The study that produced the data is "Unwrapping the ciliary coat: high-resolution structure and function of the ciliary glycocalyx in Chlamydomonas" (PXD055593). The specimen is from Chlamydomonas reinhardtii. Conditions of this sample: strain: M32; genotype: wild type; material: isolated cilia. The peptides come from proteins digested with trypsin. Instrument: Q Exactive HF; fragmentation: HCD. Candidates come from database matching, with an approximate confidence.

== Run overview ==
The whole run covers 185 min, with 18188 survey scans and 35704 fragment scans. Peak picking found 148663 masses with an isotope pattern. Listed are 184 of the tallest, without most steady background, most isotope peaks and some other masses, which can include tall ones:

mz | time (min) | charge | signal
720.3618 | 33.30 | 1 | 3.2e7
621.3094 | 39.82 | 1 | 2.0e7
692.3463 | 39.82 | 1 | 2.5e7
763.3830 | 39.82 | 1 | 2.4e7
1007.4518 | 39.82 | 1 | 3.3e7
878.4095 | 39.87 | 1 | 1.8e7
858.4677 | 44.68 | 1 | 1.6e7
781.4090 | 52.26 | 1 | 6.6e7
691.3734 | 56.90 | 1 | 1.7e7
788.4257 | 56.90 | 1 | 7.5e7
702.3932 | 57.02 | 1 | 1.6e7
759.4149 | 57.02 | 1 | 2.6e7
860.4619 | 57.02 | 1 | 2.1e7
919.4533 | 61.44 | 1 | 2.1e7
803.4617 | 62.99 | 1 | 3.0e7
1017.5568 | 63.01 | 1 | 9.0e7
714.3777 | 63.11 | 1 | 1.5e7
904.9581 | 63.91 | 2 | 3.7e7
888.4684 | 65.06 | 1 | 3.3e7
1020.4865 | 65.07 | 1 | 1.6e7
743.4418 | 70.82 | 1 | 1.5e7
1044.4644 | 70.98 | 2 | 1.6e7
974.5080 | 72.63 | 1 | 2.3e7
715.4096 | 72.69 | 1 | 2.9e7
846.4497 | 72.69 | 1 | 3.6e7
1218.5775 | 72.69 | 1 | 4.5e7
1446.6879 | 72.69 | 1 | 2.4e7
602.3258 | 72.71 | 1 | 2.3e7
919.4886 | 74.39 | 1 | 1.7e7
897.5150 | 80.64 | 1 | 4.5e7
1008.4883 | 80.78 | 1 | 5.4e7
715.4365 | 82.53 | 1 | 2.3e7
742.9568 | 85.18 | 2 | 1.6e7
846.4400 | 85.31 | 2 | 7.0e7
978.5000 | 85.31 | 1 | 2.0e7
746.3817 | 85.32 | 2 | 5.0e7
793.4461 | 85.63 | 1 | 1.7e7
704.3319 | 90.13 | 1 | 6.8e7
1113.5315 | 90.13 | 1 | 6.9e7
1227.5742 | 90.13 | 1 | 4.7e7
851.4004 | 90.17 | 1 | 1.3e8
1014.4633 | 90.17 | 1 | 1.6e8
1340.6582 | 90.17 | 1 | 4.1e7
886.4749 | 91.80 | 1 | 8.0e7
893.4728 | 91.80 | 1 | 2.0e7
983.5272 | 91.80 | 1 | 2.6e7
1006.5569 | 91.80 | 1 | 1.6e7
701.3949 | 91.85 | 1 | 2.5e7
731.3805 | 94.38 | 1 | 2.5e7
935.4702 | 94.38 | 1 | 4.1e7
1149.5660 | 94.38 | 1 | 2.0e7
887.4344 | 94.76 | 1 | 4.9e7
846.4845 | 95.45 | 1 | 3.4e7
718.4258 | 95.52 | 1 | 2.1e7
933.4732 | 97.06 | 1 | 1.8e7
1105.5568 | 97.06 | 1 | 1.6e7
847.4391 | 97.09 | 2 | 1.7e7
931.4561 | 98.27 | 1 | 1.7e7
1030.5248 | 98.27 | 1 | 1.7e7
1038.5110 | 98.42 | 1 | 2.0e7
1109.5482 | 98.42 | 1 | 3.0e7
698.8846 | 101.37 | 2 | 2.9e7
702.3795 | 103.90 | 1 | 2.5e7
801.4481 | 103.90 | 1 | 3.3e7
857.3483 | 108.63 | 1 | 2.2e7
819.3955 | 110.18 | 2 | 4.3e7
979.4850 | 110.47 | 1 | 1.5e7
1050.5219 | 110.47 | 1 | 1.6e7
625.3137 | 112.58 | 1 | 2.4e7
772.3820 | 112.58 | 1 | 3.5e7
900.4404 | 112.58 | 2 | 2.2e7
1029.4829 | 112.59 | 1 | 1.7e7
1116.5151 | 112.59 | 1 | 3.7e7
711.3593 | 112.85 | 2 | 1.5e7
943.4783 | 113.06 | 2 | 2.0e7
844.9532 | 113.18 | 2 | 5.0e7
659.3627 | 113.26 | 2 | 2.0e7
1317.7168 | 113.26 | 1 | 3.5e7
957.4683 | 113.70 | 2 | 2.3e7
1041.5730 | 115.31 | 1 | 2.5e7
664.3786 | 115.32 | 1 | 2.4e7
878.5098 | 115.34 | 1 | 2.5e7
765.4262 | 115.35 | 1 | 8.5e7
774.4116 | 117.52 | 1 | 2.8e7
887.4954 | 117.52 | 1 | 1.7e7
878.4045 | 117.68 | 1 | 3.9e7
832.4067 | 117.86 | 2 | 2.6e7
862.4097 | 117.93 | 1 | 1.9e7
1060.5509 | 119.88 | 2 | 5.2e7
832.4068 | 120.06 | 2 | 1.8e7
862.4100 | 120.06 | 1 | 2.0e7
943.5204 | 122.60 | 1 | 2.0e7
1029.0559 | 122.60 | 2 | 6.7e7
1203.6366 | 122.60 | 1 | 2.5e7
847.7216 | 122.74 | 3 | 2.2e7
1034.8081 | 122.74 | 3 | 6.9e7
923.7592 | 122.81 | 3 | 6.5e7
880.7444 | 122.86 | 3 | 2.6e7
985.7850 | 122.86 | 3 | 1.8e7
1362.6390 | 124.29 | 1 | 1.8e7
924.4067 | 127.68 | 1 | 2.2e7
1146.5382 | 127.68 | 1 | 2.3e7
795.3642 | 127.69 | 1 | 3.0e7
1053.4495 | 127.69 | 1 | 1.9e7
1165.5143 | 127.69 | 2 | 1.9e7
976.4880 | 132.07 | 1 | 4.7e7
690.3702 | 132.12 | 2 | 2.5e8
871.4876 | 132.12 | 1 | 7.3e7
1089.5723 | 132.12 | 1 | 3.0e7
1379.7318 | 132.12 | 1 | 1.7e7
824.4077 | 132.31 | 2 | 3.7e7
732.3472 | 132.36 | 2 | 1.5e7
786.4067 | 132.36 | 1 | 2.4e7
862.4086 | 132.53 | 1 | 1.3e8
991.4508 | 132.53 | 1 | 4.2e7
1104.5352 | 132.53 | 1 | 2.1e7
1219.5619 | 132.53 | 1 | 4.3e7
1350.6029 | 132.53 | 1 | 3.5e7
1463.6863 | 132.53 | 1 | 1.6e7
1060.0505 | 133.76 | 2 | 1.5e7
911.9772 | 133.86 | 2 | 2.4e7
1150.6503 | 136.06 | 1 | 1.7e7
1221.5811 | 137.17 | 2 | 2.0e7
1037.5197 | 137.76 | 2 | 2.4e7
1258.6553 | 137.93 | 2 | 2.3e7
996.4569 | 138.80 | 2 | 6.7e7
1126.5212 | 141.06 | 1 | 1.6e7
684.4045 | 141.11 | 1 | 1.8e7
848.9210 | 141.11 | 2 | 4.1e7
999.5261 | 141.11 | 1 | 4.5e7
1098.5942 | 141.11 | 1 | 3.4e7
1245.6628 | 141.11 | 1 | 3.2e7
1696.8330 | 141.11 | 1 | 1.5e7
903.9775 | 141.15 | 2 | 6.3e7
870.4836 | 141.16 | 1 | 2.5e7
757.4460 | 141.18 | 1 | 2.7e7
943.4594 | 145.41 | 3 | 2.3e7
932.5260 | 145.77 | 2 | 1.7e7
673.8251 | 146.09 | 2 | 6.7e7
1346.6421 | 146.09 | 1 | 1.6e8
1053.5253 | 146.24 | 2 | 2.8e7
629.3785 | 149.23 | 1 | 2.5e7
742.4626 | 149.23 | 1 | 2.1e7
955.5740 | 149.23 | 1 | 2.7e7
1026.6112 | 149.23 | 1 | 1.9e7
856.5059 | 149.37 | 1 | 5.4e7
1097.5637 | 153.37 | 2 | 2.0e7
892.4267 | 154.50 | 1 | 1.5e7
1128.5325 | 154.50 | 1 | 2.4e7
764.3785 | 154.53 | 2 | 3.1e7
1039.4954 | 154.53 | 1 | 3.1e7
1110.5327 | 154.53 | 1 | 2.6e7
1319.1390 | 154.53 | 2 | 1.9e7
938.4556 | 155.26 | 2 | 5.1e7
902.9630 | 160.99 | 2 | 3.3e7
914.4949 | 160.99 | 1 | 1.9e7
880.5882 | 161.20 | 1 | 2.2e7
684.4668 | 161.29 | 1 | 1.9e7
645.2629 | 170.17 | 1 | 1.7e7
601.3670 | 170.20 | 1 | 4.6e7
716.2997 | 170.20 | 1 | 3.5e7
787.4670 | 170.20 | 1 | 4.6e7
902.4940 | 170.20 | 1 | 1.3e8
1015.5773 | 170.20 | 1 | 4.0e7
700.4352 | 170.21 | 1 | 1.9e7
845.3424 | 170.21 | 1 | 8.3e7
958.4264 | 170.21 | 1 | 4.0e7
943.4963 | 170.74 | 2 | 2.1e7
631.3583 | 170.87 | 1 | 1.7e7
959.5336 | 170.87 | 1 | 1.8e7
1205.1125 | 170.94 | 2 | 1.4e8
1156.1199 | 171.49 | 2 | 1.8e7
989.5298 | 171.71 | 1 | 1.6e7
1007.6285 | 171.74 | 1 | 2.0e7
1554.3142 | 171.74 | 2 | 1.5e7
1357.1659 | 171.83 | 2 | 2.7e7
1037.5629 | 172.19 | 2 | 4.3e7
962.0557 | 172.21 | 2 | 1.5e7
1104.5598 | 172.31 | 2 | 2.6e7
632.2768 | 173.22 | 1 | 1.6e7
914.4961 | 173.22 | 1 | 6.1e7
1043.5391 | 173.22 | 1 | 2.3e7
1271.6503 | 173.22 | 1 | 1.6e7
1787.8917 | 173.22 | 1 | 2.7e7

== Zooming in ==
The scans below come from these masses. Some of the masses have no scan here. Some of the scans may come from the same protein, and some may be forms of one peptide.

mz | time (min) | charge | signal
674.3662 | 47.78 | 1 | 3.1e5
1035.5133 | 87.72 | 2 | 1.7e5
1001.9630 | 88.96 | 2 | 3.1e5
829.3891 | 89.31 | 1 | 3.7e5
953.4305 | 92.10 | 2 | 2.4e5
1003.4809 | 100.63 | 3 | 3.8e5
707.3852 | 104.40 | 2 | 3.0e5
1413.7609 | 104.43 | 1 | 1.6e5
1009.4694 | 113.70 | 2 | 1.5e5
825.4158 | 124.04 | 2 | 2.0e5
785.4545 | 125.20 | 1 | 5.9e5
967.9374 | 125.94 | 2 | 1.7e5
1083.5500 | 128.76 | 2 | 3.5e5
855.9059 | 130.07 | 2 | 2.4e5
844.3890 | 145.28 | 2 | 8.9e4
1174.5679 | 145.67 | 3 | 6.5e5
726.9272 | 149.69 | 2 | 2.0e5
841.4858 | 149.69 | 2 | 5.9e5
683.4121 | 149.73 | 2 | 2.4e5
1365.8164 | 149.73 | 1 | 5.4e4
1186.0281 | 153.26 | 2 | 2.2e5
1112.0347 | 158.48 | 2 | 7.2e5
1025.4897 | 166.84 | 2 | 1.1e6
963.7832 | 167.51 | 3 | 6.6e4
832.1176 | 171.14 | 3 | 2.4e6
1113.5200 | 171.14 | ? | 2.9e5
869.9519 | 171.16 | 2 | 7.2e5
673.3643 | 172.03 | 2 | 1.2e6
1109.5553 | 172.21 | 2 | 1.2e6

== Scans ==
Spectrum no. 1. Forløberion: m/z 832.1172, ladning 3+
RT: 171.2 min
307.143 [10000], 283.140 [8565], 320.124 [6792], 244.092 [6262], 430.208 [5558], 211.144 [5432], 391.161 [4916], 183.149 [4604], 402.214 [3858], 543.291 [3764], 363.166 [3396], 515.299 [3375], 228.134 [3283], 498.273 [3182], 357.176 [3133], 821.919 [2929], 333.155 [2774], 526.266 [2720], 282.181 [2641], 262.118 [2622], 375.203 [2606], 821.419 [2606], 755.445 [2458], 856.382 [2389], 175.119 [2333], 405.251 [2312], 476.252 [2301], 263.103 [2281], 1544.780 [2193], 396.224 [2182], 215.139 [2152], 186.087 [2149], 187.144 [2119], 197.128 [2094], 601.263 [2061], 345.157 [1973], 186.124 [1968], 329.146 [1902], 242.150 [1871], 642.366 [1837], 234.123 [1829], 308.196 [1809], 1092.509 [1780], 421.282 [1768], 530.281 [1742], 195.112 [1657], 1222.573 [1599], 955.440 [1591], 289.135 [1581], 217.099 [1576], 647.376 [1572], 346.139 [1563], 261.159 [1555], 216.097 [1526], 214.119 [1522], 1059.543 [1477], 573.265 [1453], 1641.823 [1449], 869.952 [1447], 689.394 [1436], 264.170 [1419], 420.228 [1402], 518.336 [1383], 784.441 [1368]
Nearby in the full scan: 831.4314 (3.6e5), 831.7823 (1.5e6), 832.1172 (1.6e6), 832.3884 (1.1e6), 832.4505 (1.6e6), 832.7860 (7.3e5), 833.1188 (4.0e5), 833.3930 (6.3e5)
ID: LPANFLVPPPLIEHVSGEYLC[+57.0215]K picked at isotope +1 - almost certain, 99%
Interpreted peaks: {"a2+": 183.15, "b2+": 211.14, "b3-H2O+": 264.17, "b3+": 282.18, "int PAN": 283.14, "y2-H2O+": 289.14, "y2+": 307.14, "int PPL": 308.20, "int ANF": 333.16, "int NFL": 375.20, "b4+": 396.22, "y3-H2O+": 402.21, "int PPPL": 405.25, "y3+": 420.23, "int PPLI": 421.28, "int PANF": 430.21, "a5+": 515.30, "int PPPLI": 518.34, "b5-NH3+": 526.27, "b5+": 543.29, "int PPPLIE": 647.38, "int PLIEHV": 689.39, "b7+": 755.45, "y14++": 821.42, "y14++ iso1": 821.92, "y7+": 856.38, "y15++": 869.95, "y8+": 955.44, "y9+": 1092.51, "y13+": 1544.78, "y14+": 1641.82}

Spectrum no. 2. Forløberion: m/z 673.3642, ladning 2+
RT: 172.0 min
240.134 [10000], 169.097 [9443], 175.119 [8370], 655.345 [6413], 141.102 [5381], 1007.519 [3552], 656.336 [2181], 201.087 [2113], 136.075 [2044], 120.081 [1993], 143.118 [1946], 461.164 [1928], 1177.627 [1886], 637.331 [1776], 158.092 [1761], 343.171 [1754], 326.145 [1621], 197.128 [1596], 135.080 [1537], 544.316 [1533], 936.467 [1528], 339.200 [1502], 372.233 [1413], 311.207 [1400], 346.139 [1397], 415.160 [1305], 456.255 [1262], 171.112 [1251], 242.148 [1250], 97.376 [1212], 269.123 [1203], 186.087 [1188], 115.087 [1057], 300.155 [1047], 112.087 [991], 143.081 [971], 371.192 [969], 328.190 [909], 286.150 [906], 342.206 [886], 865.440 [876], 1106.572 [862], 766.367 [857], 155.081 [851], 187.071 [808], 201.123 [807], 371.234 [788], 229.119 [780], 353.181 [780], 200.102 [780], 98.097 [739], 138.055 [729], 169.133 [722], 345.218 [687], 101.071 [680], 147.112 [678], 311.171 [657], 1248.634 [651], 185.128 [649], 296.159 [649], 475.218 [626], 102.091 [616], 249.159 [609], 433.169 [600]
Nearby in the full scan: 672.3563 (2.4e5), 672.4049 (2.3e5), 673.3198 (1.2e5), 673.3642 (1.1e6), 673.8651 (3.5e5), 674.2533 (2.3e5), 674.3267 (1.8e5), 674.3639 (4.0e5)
ID: PAAVAAVEAYVER - almost certain, 99%
Interpreted peaks: {"imm. R-NH3": 112.09, "int AA-CO": 115.09, "imm. Y": 136.08, "a2+": 141.10, "int AA": 143.08, "int AV-CO": 143.12, "y1-NH3+": 158.09, "b2+": 169.10, "int AV": 171.11, "y1+": 175.12, "int EA": 201.09, "int VE-CO": 201.12, "int VE": 229.12, "b3+": 240.13, "int AAV": 242.15, "y2-H2O+": 286.15, "int AVE": 300.16, "a4+": 311.21, "b4+": 339.20, "int AAVE": 371.19, "y5+": 637.33, "y6+": 766.37, "y7+": 865.44, "y8+": 936.47, "y9+": 1007.52, "y10+": 1106.57, "y11+": 1177.63, "y12+": 1248.63}

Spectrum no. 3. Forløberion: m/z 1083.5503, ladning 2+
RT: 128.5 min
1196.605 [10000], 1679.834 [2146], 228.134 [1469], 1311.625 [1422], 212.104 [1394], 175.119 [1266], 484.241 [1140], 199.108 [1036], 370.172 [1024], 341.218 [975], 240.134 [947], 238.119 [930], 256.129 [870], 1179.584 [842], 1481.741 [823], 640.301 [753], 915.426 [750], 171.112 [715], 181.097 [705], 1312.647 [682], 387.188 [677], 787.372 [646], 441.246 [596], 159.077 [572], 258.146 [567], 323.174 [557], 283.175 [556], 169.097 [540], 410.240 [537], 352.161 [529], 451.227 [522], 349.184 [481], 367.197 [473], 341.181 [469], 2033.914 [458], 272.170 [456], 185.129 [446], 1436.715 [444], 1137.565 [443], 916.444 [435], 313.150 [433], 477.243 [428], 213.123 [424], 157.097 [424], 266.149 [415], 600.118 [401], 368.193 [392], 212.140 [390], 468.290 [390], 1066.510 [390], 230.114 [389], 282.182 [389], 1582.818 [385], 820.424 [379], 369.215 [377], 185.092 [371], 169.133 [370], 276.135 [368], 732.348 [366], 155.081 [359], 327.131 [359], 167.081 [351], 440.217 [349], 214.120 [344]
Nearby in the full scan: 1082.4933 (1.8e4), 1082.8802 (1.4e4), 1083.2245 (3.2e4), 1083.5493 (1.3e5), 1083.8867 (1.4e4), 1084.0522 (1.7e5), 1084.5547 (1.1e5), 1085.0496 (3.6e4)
ID: VGTAGTPTGIDPALQFYQSSR - almost certain, 99%
Interpreted peaks: {"b2+": 157.10, "int GT": 159.08, "int PA": 169.10, "int GI": 171.11, "y1+": 175.12, "int TP-H2O": 181.10, "int AL": 185.13, "int TP": 199.11, "int GTA-H2O": 212.10, "int GTA": 230.11, "int GTP-H2O": 238.12, "b3-H2O+": 240.13, "int GTP": 256.13, "b3+": 258.15, "int QF": 276.14, "int PAL": 282.18, "y3+": 349.18, "b5-H2O+": 368.19, "int PTGI": 369.22, "int TGID": 387.19, "int PALQ": 410.24, "y4+": 477.24, "int PTGID": 484.24, "y5+": 640.30, "y6+": 787.37, "y7+": 915.43, "y10-NH3+": 1179.58, "y10+": 1196.61, "y11+": 1311.63, "y13+": 1481.74, "y15+": 1679.83}

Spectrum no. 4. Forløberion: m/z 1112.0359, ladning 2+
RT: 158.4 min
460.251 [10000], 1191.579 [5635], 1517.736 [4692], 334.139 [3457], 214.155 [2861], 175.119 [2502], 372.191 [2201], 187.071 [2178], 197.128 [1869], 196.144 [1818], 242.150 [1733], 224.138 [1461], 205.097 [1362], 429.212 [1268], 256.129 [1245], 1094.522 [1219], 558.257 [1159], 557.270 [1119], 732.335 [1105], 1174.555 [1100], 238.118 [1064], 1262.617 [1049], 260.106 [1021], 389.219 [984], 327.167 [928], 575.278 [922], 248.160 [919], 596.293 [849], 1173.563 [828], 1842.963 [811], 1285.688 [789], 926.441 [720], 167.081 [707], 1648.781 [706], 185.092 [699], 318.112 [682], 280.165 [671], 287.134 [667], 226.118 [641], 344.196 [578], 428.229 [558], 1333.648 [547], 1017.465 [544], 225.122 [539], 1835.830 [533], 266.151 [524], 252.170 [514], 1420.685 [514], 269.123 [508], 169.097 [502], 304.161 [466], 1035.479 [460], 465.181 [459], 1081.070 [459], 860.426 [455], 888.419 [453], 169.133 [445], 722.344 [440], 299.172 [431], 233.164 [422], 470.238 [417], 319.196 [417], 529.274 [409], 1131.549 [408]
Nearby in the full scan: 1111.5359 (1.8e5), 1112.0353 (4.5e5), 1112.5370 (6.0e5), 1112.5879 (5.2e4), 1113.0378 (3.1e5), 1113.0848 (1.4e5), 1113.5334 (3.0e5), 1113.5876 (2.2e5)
ID: QLFGEMPSAAPPAGFFDGVER - almost certain, 99%
Interpreted peaks: {"int PS-H2O": 167.08, "int AP": 169.10, "y1+": 175.12, "int PS": 185.09, "int GE": 187.07, "int FG": 205.10, "a2+": 214.16, "b2-H2O+": 224.14, "b2-NH3+": 225.12, "int PAG": 226.12, "int PSA-H2O": 238.12, "b2+": 242.15, "int PSA": 256.13, "int APP": 266.15, "y2-NH3+": 287.13, "y2+": 304.16, "int GEM": 318.11, "int PSAA": 327.17, "int FGE": 334.14, "b3-NH3+": 372.19, "b3+": 389.22, "b4-H2O+": 428.23, "b4-NH3+": 429.21, "y4+": 460.25, "int FGEM": 465.18, "int PPAGF": 470.24, "b5-H2O+": 557.27, "b5-NH3+": 558.26, "b5+": 575.28, "y11++": 596.29, "y6+": 722.34, "y8+": 926.44, "y10+": 1094.52, "y11-H2O+": 1173.56, "y11-NH3+": 1174.56, "y11+": 1191.58, "y12+": 1262.62, "y13+": 1333.65, "y14+": 1420.69, "y15+": 1517.74, "b16+": 1648.78}

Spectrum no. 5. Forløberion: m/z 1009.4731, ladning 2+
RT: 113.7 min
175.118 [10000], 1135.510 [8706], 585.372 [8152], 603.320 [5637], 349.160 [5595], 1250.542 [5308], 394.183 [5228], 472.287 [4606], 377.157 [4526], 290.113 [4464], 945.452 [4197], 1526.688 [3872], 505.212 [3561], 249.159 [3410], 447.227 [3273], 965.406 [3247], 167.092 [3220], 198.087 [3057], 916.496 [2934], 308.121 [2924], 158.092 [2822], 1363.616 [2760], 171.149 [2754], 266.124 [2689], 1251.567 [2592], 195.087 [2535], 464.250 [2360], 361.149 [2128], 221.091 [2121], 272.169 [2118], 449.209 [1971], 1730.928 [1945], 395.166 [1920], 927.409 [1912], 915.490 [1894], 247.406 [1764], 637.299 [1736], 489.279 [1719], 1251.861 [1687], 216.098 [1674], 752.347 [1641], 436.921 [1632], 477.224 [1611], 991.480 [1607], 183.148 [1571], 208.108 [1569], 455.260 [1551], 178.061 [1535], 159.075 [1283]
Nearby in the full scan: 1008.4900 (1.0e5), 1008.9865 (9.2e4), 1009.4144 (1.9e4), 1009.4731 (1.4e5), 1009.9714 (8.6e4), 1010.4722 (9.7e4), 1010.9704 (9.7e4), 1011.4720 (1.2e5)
ID: YGSALYLDGLSC[+57.0215]DNAAATR - almost certain, 99%
Interpreted peaks: {"y1-NH3+": 158.09, "y1+": 175.12, "int GSA-H2O": 198.09, "int GSA": 216.10, "b2+": 221.09, "b3-H2O+": 290.11, "b3+": 308.12, "b4-H2O+": 361.15, "y5+": 489.28, "y6+": 603.32, "b6-H2O+": 637.30, "y9+": 965.41, "y11+": 1135.51, "y12+": 1250.54, "y13+": 1363.62, "y14+": 1526.69}

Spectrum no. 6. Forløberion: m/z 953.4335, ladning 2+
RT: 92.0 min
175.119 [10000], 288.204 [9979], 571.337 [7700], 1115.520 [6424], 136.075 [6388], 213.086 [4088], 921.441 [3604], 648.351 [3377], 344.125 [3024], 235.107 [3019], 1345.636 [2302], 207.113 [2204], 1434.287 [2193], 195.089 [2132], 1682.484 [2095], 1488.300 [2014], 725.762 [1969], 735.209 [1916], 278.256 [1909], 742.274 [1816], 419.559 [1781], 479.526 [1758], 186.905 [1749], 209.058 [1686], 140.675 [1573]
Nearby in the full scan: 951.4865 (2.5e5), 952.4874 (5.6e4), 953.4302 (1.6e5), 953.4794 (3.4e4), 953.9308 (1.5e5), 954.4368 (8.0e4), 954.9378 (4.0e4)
ID: YANPDMVGHTGDMAATVR - highly likely, 90%
Interpreted peaks: {"imm. Y": 136.08, "y1+": 175.12, "int GH": 195.09, "a2+": 207.11, "int PD": 213.09, "b2+": 235.11, "int PDM": 344.13, "y6+": 648.35, "y9+": 921.44, "y11+": 1115.52, "y13+": 1345.64}

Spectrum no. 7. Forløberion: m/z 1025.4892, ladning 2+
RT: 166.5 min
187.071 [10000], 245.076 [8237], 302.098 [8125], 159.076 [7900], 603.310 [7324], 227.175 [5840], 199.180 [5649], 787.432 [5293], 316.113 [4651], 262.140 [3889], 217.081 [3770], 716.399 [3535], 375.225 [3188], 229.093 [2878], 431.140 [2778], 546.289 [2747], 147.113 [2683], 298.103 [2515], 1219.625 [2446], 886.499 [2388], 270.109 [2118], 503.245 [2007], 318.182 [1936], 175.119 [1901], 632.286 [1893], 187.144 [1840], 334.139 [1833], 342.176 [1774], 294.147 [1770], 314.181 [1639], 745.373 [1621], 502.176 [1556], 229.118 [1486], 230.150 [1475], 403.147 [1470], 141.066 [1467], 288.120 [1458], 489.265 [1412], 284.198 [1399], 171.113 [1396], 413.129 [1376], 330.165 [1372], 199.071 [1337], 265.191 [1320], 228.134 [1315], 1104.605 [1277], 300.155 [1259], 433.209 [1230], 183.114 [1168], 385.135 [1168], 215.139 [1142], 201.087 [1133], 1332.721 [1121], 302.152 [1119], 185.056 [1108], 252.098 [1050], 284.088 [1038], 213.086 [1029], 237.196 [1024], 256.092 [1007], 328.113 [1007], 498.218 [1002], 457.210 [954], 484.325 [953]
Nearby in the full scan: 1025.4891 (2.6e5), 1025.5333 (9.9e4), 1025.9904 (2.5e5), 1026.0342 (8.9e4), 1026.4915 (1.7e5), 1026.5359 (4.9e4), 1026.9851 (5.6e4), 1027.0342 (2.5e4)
ID: DADEADTLDAFVALGGNLDK - almost certain, 99%
Interpreted peaks: {"y1+": 147.11, "a2+": 159.08, "int VA": 171.11, "b2+": 187.07, "int TL-CO": 187.14, "int DT-H2O": 199.07, "int EA": 201.09, "int TL": 215.14, "int DT": 217.08, "int NL": 228.13, "int GGN": 229.09, "int LD": 229.12, "int DE": 245.08, "y2+": 262.14, "int ADT-H2O": 270.11, "b3-H2O+": 284.09, "int VAL": 284.20, "int ADT": 288.12, "int ADE-H2O": 298.10, "int LDA": 300.16, "b3+": 302.10, "int ADE": 316.11, "int AFV": 318.18, "int DTL": 330.17, "int DAF": 334.14, "int LGGN": 342.18, "y3+": 375.23, "a4+": 403.15, "b4-H2O+": 413.13, "b4+": 431.14, "int DAFV": 433.21, "y4+": 489.27, "b5+": 502.18, "y5+": 546.29, "y6+": 603.31, "y7+": 716.40, "y8+": 787.43, "y9+": 886.50, "y11+": 1104.61, "y12+": 1219.63, "y13+": 1332.72}

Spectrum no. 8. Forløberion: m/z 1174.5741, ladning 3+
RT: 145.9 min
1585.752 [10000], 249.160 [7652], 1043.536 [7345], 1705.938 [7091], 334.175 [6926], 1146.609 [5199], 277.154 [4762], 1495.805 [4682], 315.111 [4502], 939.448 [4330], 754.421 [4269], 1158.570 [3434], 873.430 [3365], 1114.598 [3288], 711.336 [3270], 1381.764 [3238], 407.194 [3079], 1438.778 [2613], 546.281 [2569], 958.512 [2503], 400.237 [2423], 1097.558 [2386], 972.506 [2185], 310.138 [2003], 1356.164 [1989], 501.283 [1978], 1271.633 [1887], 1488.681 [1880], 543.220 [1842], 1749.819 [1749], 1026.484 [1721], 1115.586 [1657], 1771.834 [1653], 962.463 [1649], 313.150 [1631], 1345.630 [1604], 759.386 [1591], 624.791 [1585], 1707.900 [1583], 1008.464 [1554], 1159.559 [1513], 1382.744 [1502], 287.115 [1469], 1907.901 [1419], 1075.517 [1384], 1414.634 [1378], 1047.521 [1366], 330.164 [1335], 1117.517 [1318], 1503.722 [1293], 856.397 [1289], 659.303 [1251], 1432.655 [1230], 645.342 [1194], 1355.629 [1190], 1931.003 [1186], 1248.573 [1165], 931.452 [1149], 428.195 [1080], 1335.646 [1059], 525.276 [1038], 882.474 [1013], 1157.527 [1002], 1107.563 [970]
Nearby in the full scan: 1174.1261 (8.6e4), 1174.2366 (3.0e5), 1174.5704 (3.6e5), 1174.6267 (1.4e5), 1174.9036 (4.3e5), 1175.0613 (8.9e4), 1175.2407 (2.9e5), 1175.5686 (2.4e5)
ID: YLGAPPPDPVRGDADLDSVPGC[+57.0215]LDAVNNVGGWAR picked at isotope +1 - highly likely, 90%
Interpreted peaks: {"a2+": 249.16, "b2+": 277.15, "int PPD": 310.14, "int PGC[+57.0215]": 315.11, "b3+": 334.18, "int PPPD": 407.19, "int PGC[+57.0215]L": 428.20, "int PVRGD": 525.28, "int PGC[+57.0215]LD": 543.22, "y5+": 546.28, "y6+": 645.34, "y7+": 759.39, "y8-NH3+": 856.40, "y8+": 873.43, "y9+": 972.51, "y10+": 1043.54, "b11-NH3+": 1146.61, "y11+": 1158.57, "y24-H2O++": 1248.57, "y12+": 1271.63, "b13+": 1335.65, "y26++": 1355.63, "y13-NH3+": 1414.63, "y14+": 1488.68, "b15-H2O+": 1503.72, "y15+": 1585.75, "b17+": 1749.82, "y17+": 1771.83}

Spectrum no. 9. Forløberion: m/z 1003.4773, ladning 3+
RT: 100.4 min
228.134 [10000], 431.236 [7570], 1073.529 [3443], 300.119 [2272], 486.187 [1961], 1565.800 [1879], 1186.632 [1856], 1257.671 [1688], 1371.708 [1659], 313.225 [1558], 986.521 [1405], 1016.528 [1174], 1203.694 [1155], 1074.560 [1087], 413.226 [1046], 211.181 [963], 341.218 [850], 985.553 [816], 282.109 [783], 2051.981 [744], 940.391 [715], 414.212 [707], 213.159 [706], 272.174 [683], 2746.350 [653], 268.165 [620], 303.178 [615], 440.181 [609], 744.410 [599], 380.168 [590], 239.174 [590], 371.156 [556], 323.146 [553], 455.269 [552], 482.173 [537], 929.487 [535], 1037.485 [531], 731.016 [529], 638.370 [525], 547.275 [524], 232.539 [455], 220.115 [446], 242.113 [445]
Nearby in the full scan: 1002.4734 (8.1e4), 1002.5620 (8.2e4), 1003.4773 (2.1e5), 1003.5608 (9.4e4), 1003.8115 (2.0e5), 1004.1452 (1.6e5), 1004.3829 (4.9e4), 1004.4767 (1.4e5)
ID: AVGLPSDADMGNSEVGHNALGSGQVVDQGAR - highly likely, 90%
Interpreted peaks: {"b3+": 228.13, "int PSD-H2O": 282.11, "int PSD": 300.12, "y3+": 303.18, "a4+": 313.23, "int HNA": 323.15, "b4+": 341.22, "int PSDA": 371.16, "int GHNA": 380.17, "y4-H2O+": 413.23, "y4-NH3+": 414.21, "y4+": 431.24, "int PSDAD": 486.19, "y7+": 744.41, "y9+": 929.49, "y10+": 1016.53, "y11+": 1073.53, "y12+": 1186.63, "y13+": 1257.67, "y14+": 1371.71, "y16+": 1565.80, "y21+": 2051.98}

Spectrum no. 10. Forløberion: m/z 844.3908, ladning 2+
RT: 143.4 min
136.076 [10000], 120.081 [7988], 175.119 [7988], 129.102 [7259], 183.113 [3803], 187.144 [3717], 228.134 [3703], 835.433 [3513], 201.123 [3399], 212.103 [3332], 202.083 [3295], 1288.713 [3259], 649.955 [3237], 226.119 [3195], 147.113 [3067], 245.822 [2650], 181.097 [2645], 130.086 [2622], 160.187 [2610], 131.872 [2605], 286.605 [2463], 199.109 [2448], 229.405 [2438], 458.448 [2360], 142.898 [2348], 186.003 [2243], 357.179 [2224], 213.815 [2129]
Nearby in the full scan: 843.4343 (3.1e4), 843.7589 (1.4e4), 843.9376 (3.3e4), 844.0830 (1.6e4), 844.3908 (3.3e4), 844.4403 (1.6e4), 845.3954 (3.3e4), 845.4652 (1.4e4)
ID: none found

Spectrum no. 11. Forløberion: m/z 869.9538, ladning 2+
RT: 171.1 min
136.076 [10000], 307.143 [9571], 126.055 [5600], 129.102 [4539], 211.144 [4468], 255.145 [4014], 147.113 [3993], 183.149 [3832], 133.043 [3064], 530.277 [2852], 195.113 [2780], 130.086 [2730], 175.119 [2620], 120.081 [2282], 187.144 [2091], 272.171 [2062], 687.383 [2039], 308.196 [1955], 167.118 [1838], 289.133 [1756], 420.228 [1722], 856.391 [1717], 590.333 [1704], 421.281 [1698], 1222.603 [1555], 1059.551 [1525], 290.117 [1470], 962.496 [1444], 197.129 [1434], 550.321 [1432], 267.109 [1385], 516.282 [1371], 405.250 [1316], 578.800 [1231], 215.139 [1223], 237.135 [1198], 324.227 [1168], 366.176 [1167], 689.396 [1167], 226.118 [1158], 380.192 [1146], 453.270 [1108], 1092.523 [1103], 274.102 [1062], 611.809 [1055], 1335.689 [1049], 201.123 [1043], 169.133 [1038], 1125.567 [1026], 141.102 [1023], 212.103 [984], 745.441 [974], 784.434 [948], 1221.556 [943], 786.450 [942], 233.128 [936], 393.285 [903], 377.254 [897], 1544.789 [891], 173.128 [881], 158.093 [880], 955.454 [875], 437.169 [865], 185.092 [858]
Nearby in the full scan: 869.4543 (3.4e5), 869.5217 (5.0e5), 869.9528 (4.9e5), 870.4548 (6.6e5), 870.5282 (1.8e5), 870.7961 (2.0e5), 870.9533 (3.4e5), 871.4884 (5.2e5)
ID: PPPLIEHVSGEYLC[+57.0215]K - almost certain, 99%
Interpreted peaks: {"y1-H2O+": 129.10, "y1-NH3+": 130.09, "imm. C(cam)": 133.04, "imm. Y": 136.08, "y1+": 147.11, "a2+": 167.12, "b2+": 195.11, "int SGE": 274.10, "y2-H2O+": 289.13, "y2-NH3+": 290.12, "y2+": 307.14, "int PPL": 308.20, "int PLI": 324.23, "int EHV": 366.18, "a4+": 377.25, "int IEH": 380.19, "b4+": 405.25, "y3+": 420.23, "int PPLI": 421.28, "int SGEY": 437.17, "int PLIE": 453.27, "int PPLIE": 550.32, "b11++": 578.80, "int PLIEH": 590.33, "int PPLIEH": 687.38, "int PLIEHV": 689.40, "b7+": 784.43, "y7+": 856.39, "y8+": 955.45, "y9+": 1092.52, "y10+": 1221.56, "y13+": 1544.79}

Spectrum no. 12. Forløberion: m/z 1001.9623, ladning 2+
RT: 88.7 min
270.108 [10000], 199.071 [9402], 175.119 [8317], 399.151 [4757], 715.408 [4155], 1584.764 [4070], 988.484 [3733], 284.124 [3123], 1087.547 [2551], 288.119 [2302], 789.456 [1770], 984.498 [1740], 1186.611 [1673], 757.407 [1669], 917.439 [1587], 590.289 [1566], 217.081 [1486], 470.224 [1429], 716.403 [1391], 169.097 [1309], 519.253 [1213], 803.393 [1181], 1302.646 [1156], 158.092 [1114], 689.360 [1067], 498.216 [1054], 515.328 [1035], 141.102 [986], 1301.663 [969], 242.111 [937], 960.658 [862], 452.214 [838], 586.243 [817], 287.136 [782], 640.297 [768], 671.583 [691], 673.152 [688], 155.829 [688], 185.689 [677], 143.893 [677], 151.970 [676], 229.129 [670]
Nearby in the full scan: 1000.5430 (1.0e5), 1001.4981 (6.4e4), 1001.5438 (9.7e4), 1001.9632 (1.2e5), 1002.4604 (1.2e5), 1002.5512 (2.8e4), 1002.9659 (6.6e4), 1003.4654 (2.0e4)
ID: DTAMPADDVVANNVANTER - almost certain, 99%
Interpreted peaks: {"int PA-CO": 141.10, "y1-NH3+": 158.09, "int PA": 169.10, "y1+": 175.12, "b2-H2O+": 199.07, "b2+": 217.08, "b3-H2O+": 270.11, "int PAD": 284.12, "y2-NH3+": 287.14, "b3+": 288.12, "int PADD": 399.15, "int PADDV": 498.22, "y4+": 519.25, "y5+": 590.29, "y6+": 689.36, "y7+": 803.39, "y8+": 917.44, "y9+": 988.48, "y10+": 1087.55, "y11+": 1186.61, "y12+": 1301.66, "y15+": 1584.76}

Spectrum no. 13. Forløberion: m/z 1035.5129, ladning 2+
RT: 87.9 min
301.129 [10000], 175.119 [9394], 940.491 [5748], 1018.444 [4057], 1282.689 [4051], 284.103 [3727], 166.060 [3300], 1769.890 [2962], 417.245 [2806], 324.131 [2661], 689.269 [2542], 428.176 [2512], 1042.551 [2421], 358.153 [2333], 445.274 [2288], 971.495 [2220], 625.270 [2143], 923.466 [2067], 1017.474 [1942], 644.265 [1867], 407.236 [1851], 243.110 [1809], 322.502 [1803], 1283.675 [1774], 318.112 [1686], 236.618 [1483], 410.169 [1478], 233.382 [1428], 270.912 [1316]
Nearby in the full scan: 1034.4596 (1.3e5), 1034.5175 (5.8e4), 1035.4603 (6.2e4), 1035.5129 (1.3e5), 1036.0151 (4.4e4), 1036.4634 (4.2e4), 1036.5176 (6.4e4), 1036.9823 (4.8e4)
ID: YHGEMAVLQTPGAGNQLQR - highly likely, 90%
Interpreted peaks: {"y1+": 175.12, "int NQ": 243.11, "b2+": 301.13, "int GEM": 318.11, "int HGE": 324.13, "b3+": 358.15, "b6+": 689.27, "y9-NH3+": 923.47, "y9+": 940.49, "y12+": 1282.69, "y17+": 1769.89}

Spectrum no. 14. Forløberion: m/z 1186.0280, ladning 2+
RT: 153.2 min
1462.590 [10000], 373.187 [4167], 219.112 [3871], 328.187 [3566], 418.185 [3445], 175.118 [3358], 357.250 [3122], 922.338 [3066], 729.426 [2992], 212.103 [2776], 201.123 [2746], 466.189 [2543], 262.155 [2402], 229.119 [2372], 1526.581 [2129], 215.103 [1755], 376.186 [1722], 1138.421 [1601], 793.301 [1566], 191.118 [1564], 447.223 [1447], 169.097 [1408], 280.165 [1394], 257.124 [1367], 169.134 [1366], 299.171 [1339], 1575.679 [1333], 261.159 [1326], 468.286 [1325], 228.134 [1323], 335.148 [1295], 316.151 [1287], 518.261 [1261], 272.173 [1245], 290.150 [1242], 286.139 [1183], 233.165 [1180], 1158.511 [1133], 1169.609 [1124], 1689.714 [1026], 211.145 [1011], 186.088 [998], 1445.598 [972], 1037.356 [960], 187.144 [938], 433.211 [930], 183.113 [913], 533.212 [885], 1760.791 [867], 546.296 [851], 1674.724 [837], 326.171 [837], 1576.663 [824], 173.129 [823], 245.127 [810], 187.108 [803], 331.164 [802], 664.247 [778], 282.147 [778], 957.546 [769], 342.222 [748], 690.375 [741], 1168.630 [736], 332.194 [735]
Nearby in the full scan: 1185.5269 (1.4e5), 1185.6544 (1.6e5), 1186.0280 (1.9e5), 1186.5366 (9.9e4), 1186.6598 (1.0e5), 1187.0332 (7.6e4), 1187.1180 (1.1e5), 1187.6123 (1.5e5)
ID: VDIFAANLPNLTDEEM[+15.9949]DMC[+57.0215]R picked at isotope +1 - more likely than not, 75%; or VDIFAAN[+0.9840]LPNLTDEEM[+15.9949]DMC[+57.0215]R - less likely, 10%
Interpreted peaks, taking the likeliest candidate: {"y1+": 175.12, "a2+": 187.11, "b2+": 215.10, "b3+": 328.19, "y2+": 335.15, "y3+": 466.19, "b5+": 546.30, "y7-CH4SO+": 922.34, "b11+": 1168.63, "y12-CH4SO+": 1462.59, "y12+": 1526.58, "y13-CH4SO+": 1575.68, "y14-CH4SO+": 1689.71}

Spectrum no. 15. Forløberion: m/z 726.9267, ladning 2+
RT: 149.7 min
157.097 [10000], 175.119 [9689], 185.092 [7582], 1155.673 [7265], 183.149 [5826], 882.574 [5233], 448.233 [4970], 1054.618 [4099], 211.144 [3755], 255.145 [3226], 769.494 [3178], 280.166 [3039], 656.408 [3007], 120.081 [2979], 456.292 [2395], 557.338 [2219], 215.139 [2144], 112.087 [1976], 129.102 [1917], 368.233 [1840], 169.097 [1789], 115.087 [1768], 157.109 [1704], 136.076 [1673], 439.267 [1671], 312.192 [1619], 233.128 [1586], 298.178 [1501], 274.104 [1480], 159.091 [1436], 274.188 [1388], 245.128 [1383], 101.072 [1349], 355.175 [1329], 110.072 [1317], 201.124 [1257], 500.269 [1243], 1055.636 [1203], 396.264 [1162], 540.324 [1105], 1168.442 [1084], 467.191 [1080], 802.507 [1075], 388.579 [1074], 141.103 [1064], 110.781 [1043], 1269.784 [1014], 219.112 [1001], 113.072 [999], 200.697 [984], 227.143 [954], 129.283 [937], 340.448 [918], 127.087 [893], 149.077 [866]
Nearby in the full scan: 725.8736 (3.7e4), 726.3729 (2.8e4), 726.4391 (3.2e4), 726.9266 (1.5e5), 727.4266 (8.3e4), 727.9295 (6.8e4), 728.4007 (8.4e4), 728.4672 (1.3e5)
ID: SPITGDLLVTPLAR - almost certain, 99%
Interpreted peaks: {"imm. R-NH3": 112.09, "a2+": 157.10, "y1-H2O+": 157.11, "y1+": 175.12, "int PI-CO": 183.15, "b2+": 185.09, "int VT": 201.12, "int PI": 211.14, "int IT": 215.14, "int TGD": 274.10, "b3-H2O+": 280.17, "b3+": 298.18, "int PIT": 312.19, "y4-NH3+": 439.27, "y4+": 456.29, "y5+": 557.34, "y6+": 656.41, "y7+": 769.49, "y8+": 882.57, "y10+": 1054.62, "y11+": 1155.67}

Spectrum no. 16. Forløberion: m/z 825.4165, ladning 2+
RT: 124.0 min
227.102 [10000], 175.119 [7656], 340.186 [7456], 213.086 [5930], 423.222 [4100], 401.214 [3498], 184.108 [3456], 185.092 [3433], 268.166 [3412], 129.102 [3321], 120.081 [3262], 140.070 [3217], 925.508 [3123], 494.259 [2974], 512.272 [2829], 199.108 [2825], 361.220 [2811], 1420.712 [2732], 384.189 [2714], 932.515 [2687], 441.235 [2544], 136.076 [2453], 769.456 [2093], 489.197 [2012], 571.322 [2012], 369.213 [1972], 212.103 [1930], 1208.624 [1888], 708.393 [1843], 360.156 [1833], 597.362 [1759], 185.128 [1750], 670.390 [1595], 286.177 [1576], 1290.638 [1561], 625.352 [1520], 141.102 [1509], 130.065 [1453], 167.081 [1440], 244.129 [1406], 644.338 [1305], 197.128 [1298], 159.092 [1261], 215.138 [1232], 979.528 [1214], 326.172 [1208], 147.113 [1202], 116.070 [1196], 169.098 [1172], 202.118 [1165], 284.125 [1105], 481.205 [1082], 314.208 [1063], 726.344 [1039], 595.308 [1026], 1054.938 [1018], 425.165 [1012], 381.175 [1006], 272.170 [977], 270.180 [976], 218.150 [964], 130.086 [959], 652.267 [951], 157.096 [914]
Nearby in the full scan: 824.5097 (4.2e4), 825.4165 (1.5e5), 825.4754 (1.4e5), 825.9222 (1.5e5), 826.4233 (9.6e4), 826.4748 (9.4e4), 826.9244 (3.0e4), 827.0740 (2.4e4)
ID: QTPDFEYVVAVPER - almost certain, 99%
Interpreted peaks: {"imm. F": 120.08, "imm. Y": 136.08, "y1+": 175.12, "a2+": 202.12, "b2-H2O+": 212.10, "b2-NH3+": 213.09, "int AVP": 268.17, "int VVA": 270.18, "int VPE": 326.17, "int PDF": 360.16, "y3-NH3+": 384.19, "y3+": 401.21, "b4-NH3+": 425.17, "int PDFE": 489.20, "y5+": 571.32, "y6+": 670.39, "y7+": 769.46, "y8+": 932.52, "y10+": 1208.62, "y12+": 1420.71}

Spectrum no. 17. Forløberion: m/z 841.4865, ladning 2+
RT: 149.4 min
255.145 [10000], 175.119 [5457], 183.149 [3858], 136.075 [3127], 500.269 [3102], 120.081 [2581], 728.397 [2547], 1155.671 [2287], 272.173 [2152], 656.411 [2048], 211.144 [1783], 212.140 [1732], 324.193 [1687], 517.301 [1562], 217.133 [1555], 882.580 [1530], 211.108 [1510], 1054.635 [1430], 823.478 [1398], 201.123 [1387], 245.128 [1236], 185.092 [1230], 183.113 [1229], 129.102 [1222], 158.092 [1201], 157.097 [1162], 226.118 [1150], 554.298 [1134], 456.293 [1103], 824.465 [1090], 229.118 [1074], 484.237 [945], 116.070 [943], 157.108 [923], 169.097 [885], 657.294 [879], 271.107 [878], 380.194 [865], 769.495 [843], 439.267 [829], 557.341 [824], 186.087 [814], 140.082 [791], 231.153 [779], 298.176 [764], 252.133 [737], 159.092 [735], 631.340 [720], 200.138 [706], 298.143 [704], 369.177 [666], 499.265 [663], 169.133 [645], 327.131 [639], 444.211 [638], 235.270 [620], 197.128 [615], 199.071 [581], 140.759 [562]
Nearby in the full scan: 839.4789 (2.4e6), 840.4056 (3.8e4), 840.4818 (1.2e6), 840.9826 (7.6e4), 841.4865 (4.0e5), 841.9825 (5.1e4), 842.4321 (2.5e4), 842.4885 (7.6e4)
ID: VESPITGDLLVTPLAR picked at isotope +1 - almost certain, 99%
Interpreted peaks: {"y1-H2O+": 157.11, "y1-NH3+": 158.09, "y1+": 175.12, "a2+": 201.12, "b2-H2O+": 211.11, "b2+": 229.12, "b3-H2O+": 298.14, "int SPI": 298.18, "y4-NH3+": 439.27, "y4+": 456.29, "int PITGD": 484.24, "y5+": 557.34, "y6+": 656.41, "y7+": 769.50, "y8+": 882.58, "y10+": 1054.64, "y11+": 1155.67}

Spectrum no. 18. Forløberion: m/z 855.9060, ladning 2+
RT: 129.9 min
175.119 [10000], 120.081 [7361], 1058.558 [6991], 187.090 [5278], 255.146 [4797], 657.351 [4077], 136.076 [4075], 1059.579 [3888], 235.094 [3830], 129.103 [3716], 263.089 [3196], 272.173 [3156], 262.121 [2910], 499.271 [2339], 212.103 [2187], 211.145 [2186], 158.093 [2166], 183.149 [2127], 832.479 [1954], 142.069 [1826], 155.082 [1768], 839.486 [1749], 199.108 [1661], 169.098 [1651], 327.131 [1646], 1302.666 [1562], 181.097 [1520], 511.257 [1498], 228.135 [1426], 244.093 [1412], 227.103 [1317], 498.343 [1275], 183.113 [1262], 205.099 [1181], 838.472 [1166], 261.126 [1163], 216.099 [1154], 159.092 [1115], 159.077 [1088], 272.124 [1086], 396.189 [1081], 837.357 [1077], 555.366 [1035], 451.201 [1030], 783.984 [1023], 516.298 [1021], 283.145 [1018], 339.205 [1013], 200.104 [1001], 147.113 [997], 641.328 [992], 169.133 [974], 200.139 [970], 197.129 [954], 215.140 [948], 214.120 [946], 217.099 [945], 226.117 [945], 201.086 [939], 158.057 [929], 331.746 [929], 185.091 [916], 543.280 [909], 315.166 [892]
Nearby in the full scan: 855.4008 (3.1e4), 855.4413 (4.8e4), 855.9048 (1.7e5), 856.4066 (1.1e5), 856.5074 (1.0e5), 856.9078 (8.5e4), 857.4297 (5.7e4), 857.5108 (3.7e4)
ID: MMFNEPENYGPLIR - highly likely, 90%
Interpreted peaks: {"imm. F": 120.08, "imm. Y": 136.08, "y1-NH3+": 158.09, "y1+": 175.12, "a2+": 235.09, "b2+": 263.09, "y4+": 498.34, "y5+": 555.37, "y7+": 832.48, "y9+": 1058.56}

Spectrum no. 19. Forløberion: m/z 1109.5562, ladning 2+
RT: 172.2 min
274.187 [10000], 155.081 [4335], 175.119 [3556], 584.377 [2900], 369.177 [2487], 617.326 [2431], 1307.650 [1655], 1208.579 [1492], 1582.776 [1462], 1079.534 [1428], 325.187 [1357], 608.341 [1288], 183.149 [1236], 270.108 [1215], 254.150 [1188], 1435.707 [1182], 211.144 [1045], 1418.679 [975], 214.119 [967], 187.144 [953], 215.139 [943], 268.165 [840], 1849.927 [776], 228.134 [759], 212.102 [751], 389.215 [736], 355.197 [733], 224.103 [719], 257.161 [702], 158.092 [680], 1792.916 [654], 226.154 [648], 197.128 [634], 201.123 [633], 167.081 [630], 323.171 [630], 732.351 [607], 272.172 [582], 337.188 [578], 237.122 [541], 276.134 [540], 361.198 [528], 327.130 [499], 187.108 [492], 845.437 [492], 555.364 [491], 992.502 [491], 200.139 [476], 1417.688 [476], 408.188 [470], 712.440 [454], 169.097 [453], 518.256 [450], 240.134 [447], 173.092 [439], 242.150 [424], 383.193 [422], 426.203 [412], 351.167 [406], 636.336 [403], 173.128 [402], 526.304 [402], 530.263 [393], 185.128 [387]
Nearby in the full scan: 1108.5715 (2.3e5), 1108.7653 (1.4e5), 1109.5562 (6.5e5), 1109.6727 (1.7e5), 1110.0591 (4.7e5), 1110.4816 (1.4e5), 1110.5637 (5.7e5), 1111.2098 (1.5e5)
ID: PGVDGPLFQVESFLDVEDVR - almost certain, 99%
Interpreted peaks: {"b2+": 155.08, "y1-NH3+": 158.09, "y1+": 175.12, "int PL-CO": 183.15, "int QV-CO": 200.14, "int PL": 211.14, "a3+": 226.15, "int QV": 228.13, "b3+": 254.15, "y2-NH3+": 257.16, "int GPL": 268.17, "int DGP": 270.11, "y2+": 274.19, "int FQ": 276.13, "b4-H2O+": 351.17, "b4+": 369.18, "int DGPL": 383.19, "y3+": 389.22, "b5-H2O+": 408.19, "b5+": 426.20, "y4+": 518.26, "a7+": 608.34, "y5+": 617.33, "b7+": 636.34, "y6+": 732.35, "y7+": 845.44, "y8+": 992.50, "y9+": 1079.53, "y10+": 1208.58, "y11+": 1307.65, "y12-H2O+": 1417.69, "y12-NH3+": 1418.68, "y12+": 1435.71, "y13+": 1582.78, "y15+": 1792.92, "y16+": 1849.93}

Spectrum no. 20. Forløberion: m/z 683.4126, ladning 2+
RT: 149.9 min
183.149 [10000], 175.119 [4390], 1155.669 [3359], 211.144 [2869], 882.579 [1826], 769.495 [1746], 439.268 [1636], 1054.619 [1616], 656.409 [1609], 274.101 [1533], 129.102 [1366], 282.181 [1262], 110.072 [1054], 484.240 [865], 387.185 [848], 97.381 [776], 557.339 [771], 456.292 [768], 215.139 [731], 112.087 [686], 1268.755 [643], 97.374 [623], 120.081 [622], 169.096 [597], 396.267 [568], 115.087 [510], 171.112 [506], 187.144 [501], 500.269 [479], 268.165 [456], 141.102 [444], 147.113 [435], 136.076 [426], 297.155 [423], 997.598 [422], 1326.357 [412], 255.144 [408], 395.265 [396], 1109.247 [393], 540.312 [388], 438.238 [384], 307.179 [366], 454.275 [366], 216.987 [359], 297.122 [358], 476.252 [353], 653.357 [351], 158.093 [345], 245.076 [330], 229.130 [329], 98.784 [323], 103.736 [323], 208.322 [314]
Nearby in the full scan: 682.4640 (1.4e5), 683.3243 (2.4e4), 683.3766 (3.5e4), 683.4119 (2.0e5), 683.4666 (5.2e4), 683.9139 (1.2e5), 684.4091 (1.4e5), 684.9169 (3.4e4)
Against scan 15, this peptide measures about 87.03 Da lighter. The peaks in common include scan 15's y1+, y4+, y5+, y6+, y7+, y8+, y10+ and y11+. Shifted by that mass: that scan's b3+ to 211.14 (b2+ here).
ID: PITGDLLVTPLAR - almost certain, 99%
Interpreted peaks: {"imm. R-NH3": 112.09, "y1-NH3+": 158.09, "y1+": 175.12, "a2+": 183.15, "int IT-CO": 187.14, "b2+": 211.14, "int IT": 215.14, "y2-NH3+": 229.13, "int TGD": 274.10, "int PLA": 282.18, "int ITGD": 387.19, "y4-NH3+": 439.27, "y4+": 456.29, "b5+": 484.24, "y5-NH3+": 540.31, "y5+": 557.34, "y6+": 656.41, "y7+": 769.50, "y8+": 882.58, "y9+": 997.60, "y10+": 1054.62, "y11+": 1155.67, "y12+": 1268.76}

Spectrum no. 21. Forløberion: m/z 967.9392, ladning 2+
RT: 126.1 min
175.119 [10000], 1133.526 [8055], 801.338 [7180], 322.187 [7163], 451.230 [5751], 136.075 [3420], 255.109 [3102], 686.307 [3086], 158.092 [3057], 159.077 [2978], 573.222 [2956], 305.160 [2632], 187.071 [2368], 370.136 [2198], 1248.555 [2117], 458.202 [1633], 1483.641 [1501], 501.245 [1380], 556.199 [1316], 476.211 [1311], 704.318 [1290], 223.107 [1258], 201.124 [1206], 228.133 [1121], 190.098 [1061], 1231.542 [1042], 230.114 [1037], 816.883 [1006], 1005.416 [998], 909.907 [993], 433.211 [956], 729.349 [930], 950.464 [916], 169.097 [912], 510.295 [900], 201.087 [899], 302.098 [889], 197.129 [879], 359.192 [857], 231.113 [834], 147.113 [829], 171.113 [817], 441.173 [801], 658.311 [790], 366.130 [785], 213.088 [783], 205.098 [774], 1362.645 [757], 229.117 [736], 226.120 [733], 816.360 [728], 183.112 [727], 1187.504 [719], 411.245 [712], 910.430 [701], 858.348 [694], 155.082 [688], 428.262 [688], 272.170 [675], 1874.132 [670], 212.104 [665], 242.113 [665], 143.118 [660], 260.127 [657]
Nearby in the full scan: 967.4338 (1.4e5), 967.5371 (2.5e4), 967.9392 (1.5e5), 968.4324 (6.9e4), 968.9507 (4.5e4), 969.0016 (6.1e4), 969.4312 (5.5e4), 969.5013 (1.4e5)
ID: DADRDLN[+0.9840]GFLSYDEFR picked at isotope +1 - highly likely, 90%
Interpreted peaks: {"imm. Y": 136.08, "y1-NH3+": 158.09, "a2+": 159.08, "y1+": 175.12, "int LS-H2O": 183.11, "b2+": 187.07, "int LS": 201.12, "int GF": 205.10, "int DL": 229.12, "b3+": 302.10, "y2-NH3+": 305.16, "y2+": 322.19, "int SYD": 366.13, "y3-H2O+": 433.21, "b4-NH3+": 441.17, "y3+": 451.23, "b4+": 458.20, "b5-NH3+": 556.20, "b5+": 573.22, "a6+": 658.31, "b6+": 686.31, "b7+": 801.34, "y6+": 816.36, "y13++": 816.88, "b8+": 858.35, "y15++": 909.91, "b9+": 1005.42, "y9+": 1133.53, "y10-NH3+": 1231.54, "y10+": 1248.56, "b13+": 1483.64}

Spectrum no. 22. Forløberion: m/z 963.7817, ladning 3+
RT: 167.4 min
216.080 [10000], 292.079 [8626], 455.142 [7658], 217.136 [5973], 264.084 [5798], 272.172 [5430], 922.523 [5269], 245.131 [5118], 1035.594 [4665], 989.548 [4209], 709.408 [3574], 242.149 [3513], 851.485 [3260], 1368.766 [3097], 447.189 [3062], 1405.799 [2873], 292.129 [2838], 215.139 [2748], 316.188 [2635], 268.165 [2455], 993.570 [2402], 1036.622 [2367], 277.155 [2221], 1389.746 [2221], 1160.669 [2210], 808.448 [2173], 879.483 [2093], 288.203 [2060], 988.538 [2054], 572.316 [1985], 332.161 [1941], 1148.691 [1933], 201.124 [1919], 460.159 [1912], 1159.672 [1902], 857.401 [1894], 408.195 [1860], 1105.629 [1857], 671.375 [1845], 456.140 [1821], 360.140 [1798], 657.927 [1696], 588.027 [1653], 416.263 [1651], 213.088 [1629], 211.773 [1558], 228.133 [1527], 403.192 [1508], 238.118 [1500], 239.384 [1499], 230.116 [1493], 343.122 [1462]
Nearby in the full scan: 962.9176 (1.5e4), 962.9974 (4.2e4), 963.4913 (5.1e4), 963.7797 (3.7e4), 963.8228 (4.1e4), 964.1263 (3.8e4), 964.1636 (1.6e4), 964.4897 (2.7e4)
ID: C[+57.0215]MYIQSGDTSDFDGYLIAAAGHVIQR picked at isotope +1 - more likely than not, 65%; or C[+57.0215]MYIQ[+0.9840]SGDTSDFDGYLIAAAGHVIQR - less likely, 25%
Interpreted peaks, taking the likeliest candidate: {"a2+": 264.08, "b2+": 292.08, "int MYI": 408.20, "y3+": 416.26, "b3+": 455.14, "y6+": 709.41, "y8+": 851.49, "y9+": 922.52, "y11+": 1148.69, "y13+": 1368.77}

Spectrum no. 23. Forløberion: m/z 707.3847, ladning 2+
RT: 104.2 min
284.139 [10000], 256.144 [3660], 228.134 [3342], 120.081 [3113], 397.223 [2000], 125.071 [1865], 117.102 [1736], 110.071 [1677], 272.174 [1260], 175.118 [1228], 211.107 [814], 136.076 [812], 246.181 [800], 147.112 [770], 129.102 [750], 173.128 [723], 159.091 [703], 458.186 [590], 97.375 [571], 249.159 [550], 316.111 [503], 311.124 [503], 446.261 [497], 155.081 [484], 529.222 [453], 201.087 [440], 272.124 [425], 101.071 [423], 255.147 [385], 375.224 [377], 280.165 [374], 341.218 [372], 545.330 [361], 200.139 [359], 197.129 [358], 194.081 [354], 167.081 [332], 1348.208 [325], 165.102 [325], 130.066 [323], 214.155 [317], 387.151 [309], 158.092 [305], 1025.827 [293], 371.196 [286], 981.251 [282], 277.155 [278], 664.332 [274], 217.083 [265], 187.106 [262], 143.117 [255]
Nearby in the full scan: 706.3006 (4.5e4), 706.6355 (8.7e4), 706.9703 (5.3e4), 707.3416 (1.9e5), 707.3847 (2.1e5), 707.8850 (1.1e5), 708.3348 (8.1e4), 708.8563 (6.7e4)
ID: VQIADAEAAVAEVK - almost certain, 99%
Interpreted peaks: {"imm. Q": 101.07, "y1-H2O+": 129.10, "y1+": 147.11, "a2+": 200.14, "b2-NH3+": 211.11, "b2+": 228.13, "y2+": 246.18, "b3+": 341.22, "y3+": 375.22, "y4+": 446.26, "y5+": 545.33}

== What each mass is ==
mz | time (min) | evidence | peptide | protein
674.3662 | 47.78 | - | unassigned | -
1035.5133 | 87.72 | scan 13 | YHGEMAVLQTPGAGNQLQR | Uncharacterized protein (A8JFD9)
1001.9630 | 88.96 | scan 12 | DTAMPADDVVANNVANTER | Nuclear gene (Q39605)
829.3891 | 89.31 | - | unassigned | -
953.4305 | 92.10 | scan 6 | YANPDMVGHTGDMAATVR | phosphoglycerate mutase (2,3-diphosphoglycerate-independent) (A8HVU5)
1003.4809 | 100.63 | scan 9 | AVGLPSDADMGNSEVGHNALGSGQVVDQGAR | phosphoglycerate mutase (2,3-diphosphoglycerate-independent) (A8HVU5)
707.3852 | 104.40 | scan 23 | VQIADAEAAVAEVK | RSP5
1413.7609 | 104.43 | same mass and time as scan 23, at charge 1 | VQIADAEAAVAEVK | RSP5
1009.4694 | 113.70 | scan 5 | YGSALYLDGLSC[+57.0215]DNAAATR | SRCR domain-containing protein (A0A2K3DT68)
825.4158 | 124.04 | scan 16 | QTPDFEYVVAVPER | Nuclear gene (Q39605)
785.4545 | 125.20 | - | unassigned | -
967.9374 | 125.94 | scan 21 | DADRDLN[+0.9840]GFLSYDEFR picked at isotope +1 | Dynein 18 kDa light chain, flagellar outer arm (Q39584)
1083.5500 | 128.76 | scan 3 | VGTAGTPTGIDPALQFYQSSR | Uncharacterized protein (A8JFD9)
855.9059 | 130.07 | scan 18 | MMFNEPENYGPLIR | Nuclear gene (Q39605)
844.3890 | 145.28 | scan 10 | unassigned | -
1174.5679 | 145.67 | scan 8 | YLGAPPPDPVRGDADLDSVPGC[+57.0215]LDAVNNVGGWAR picked at isotope +1 | RSP5
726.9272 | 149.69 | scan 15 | SPITGDLLVTPLAR | Uncharacterized protein (A8JFD9)
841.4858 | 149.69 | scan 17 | VESPITGDLLVTPLAR picked at isotope +1 | Uncharacterized protein (A8JFD9)
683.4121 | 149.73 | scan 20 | PITGDLLVTPLAR | Uncharacterized protein (A8JFD9)
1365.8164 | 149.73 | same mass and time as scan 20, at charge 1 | PITGDLLVTPLAR | Uncharacterized protein (A8JFD9)
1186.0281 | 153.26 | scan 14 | VDIFAANLPNLTDEEM[+15.9949]DMC[+57.0215]R picked at isotope +1 (uncertain) | Dynein 18 kDa light chain, flagellar outer arm (Q39584)
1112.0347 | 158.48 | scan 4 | QLFGEMPSAAPPAGFFDGVER | RSP5
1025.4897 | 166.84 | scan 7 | DADEADTLDAFVALGGNLDK | Dynein 18 kDa light chain, flagellar outer arm (Q39584)
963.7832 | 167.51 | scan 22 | C[+57.0215]MYIQSGDTSDFDGYLIAAAGHVIQR picked at isotope +1 (uncertain) | Nuclear gene (Q39605)
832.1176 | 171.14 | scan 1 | LPANFLVPPPLIEHVSGEYLC[+57.0215]K picked at isotope +1 | phosphoglycerate mutase (2,3-diphosphoglycerate-independent) (A8HVU5)
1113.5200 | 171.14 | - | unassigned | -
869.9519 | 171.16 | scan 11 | PPPLIEHVSGEYLC[+57.0215]K | phosphoglycerate mutase (2,3-diphosphoglycerate-independent) (A8HVU5)
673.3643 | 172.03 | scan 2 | PAAVAAVEAYVER | RSP5
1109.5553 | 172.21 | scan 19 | PGVDGPLFQVESFLDVEDVR | RSP5

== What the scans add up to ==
- Scans 1, 6, 9 and 11: 4 peptides of phosphoglycerate mutase (2,3-diphosphoglycerate-independent) (CHLRE_06g272050v5, A8HVU5). These scans cover residues 136-166, 398-419 and 496-513 of its 626 residues.
- Scans 2, 4, 8, 19 and 23: 5 peptides of Flagellar radial spoke protein 5 (RSP5, Q27YU7). These scans cover residues 137-150, 192-212, 251-263, 397-430 and 493-512 of its 527 residues.
- Scans 3, 13, 15, 17 and 20: 5 peptides of Uncharacterized protein (CHLRE_17g732150v5, A8JFD9). These scans cover residues 103-118, 134-152 and 183-203 of its 203 residues.
- Scans 7, 14 and 21: 3 peptides of Dynein 18 kDa light chain, flagellar outer arm (Q39584). These scans cover residues 5-24, 93-112 and 140-155 of its 159 residues.
- Scans 12, 16, 18 and 22: 4 peptides of Nuclear gene (Q39605). These scans cover residues 78-117, 171-184 and 386-404 of its 432 residues.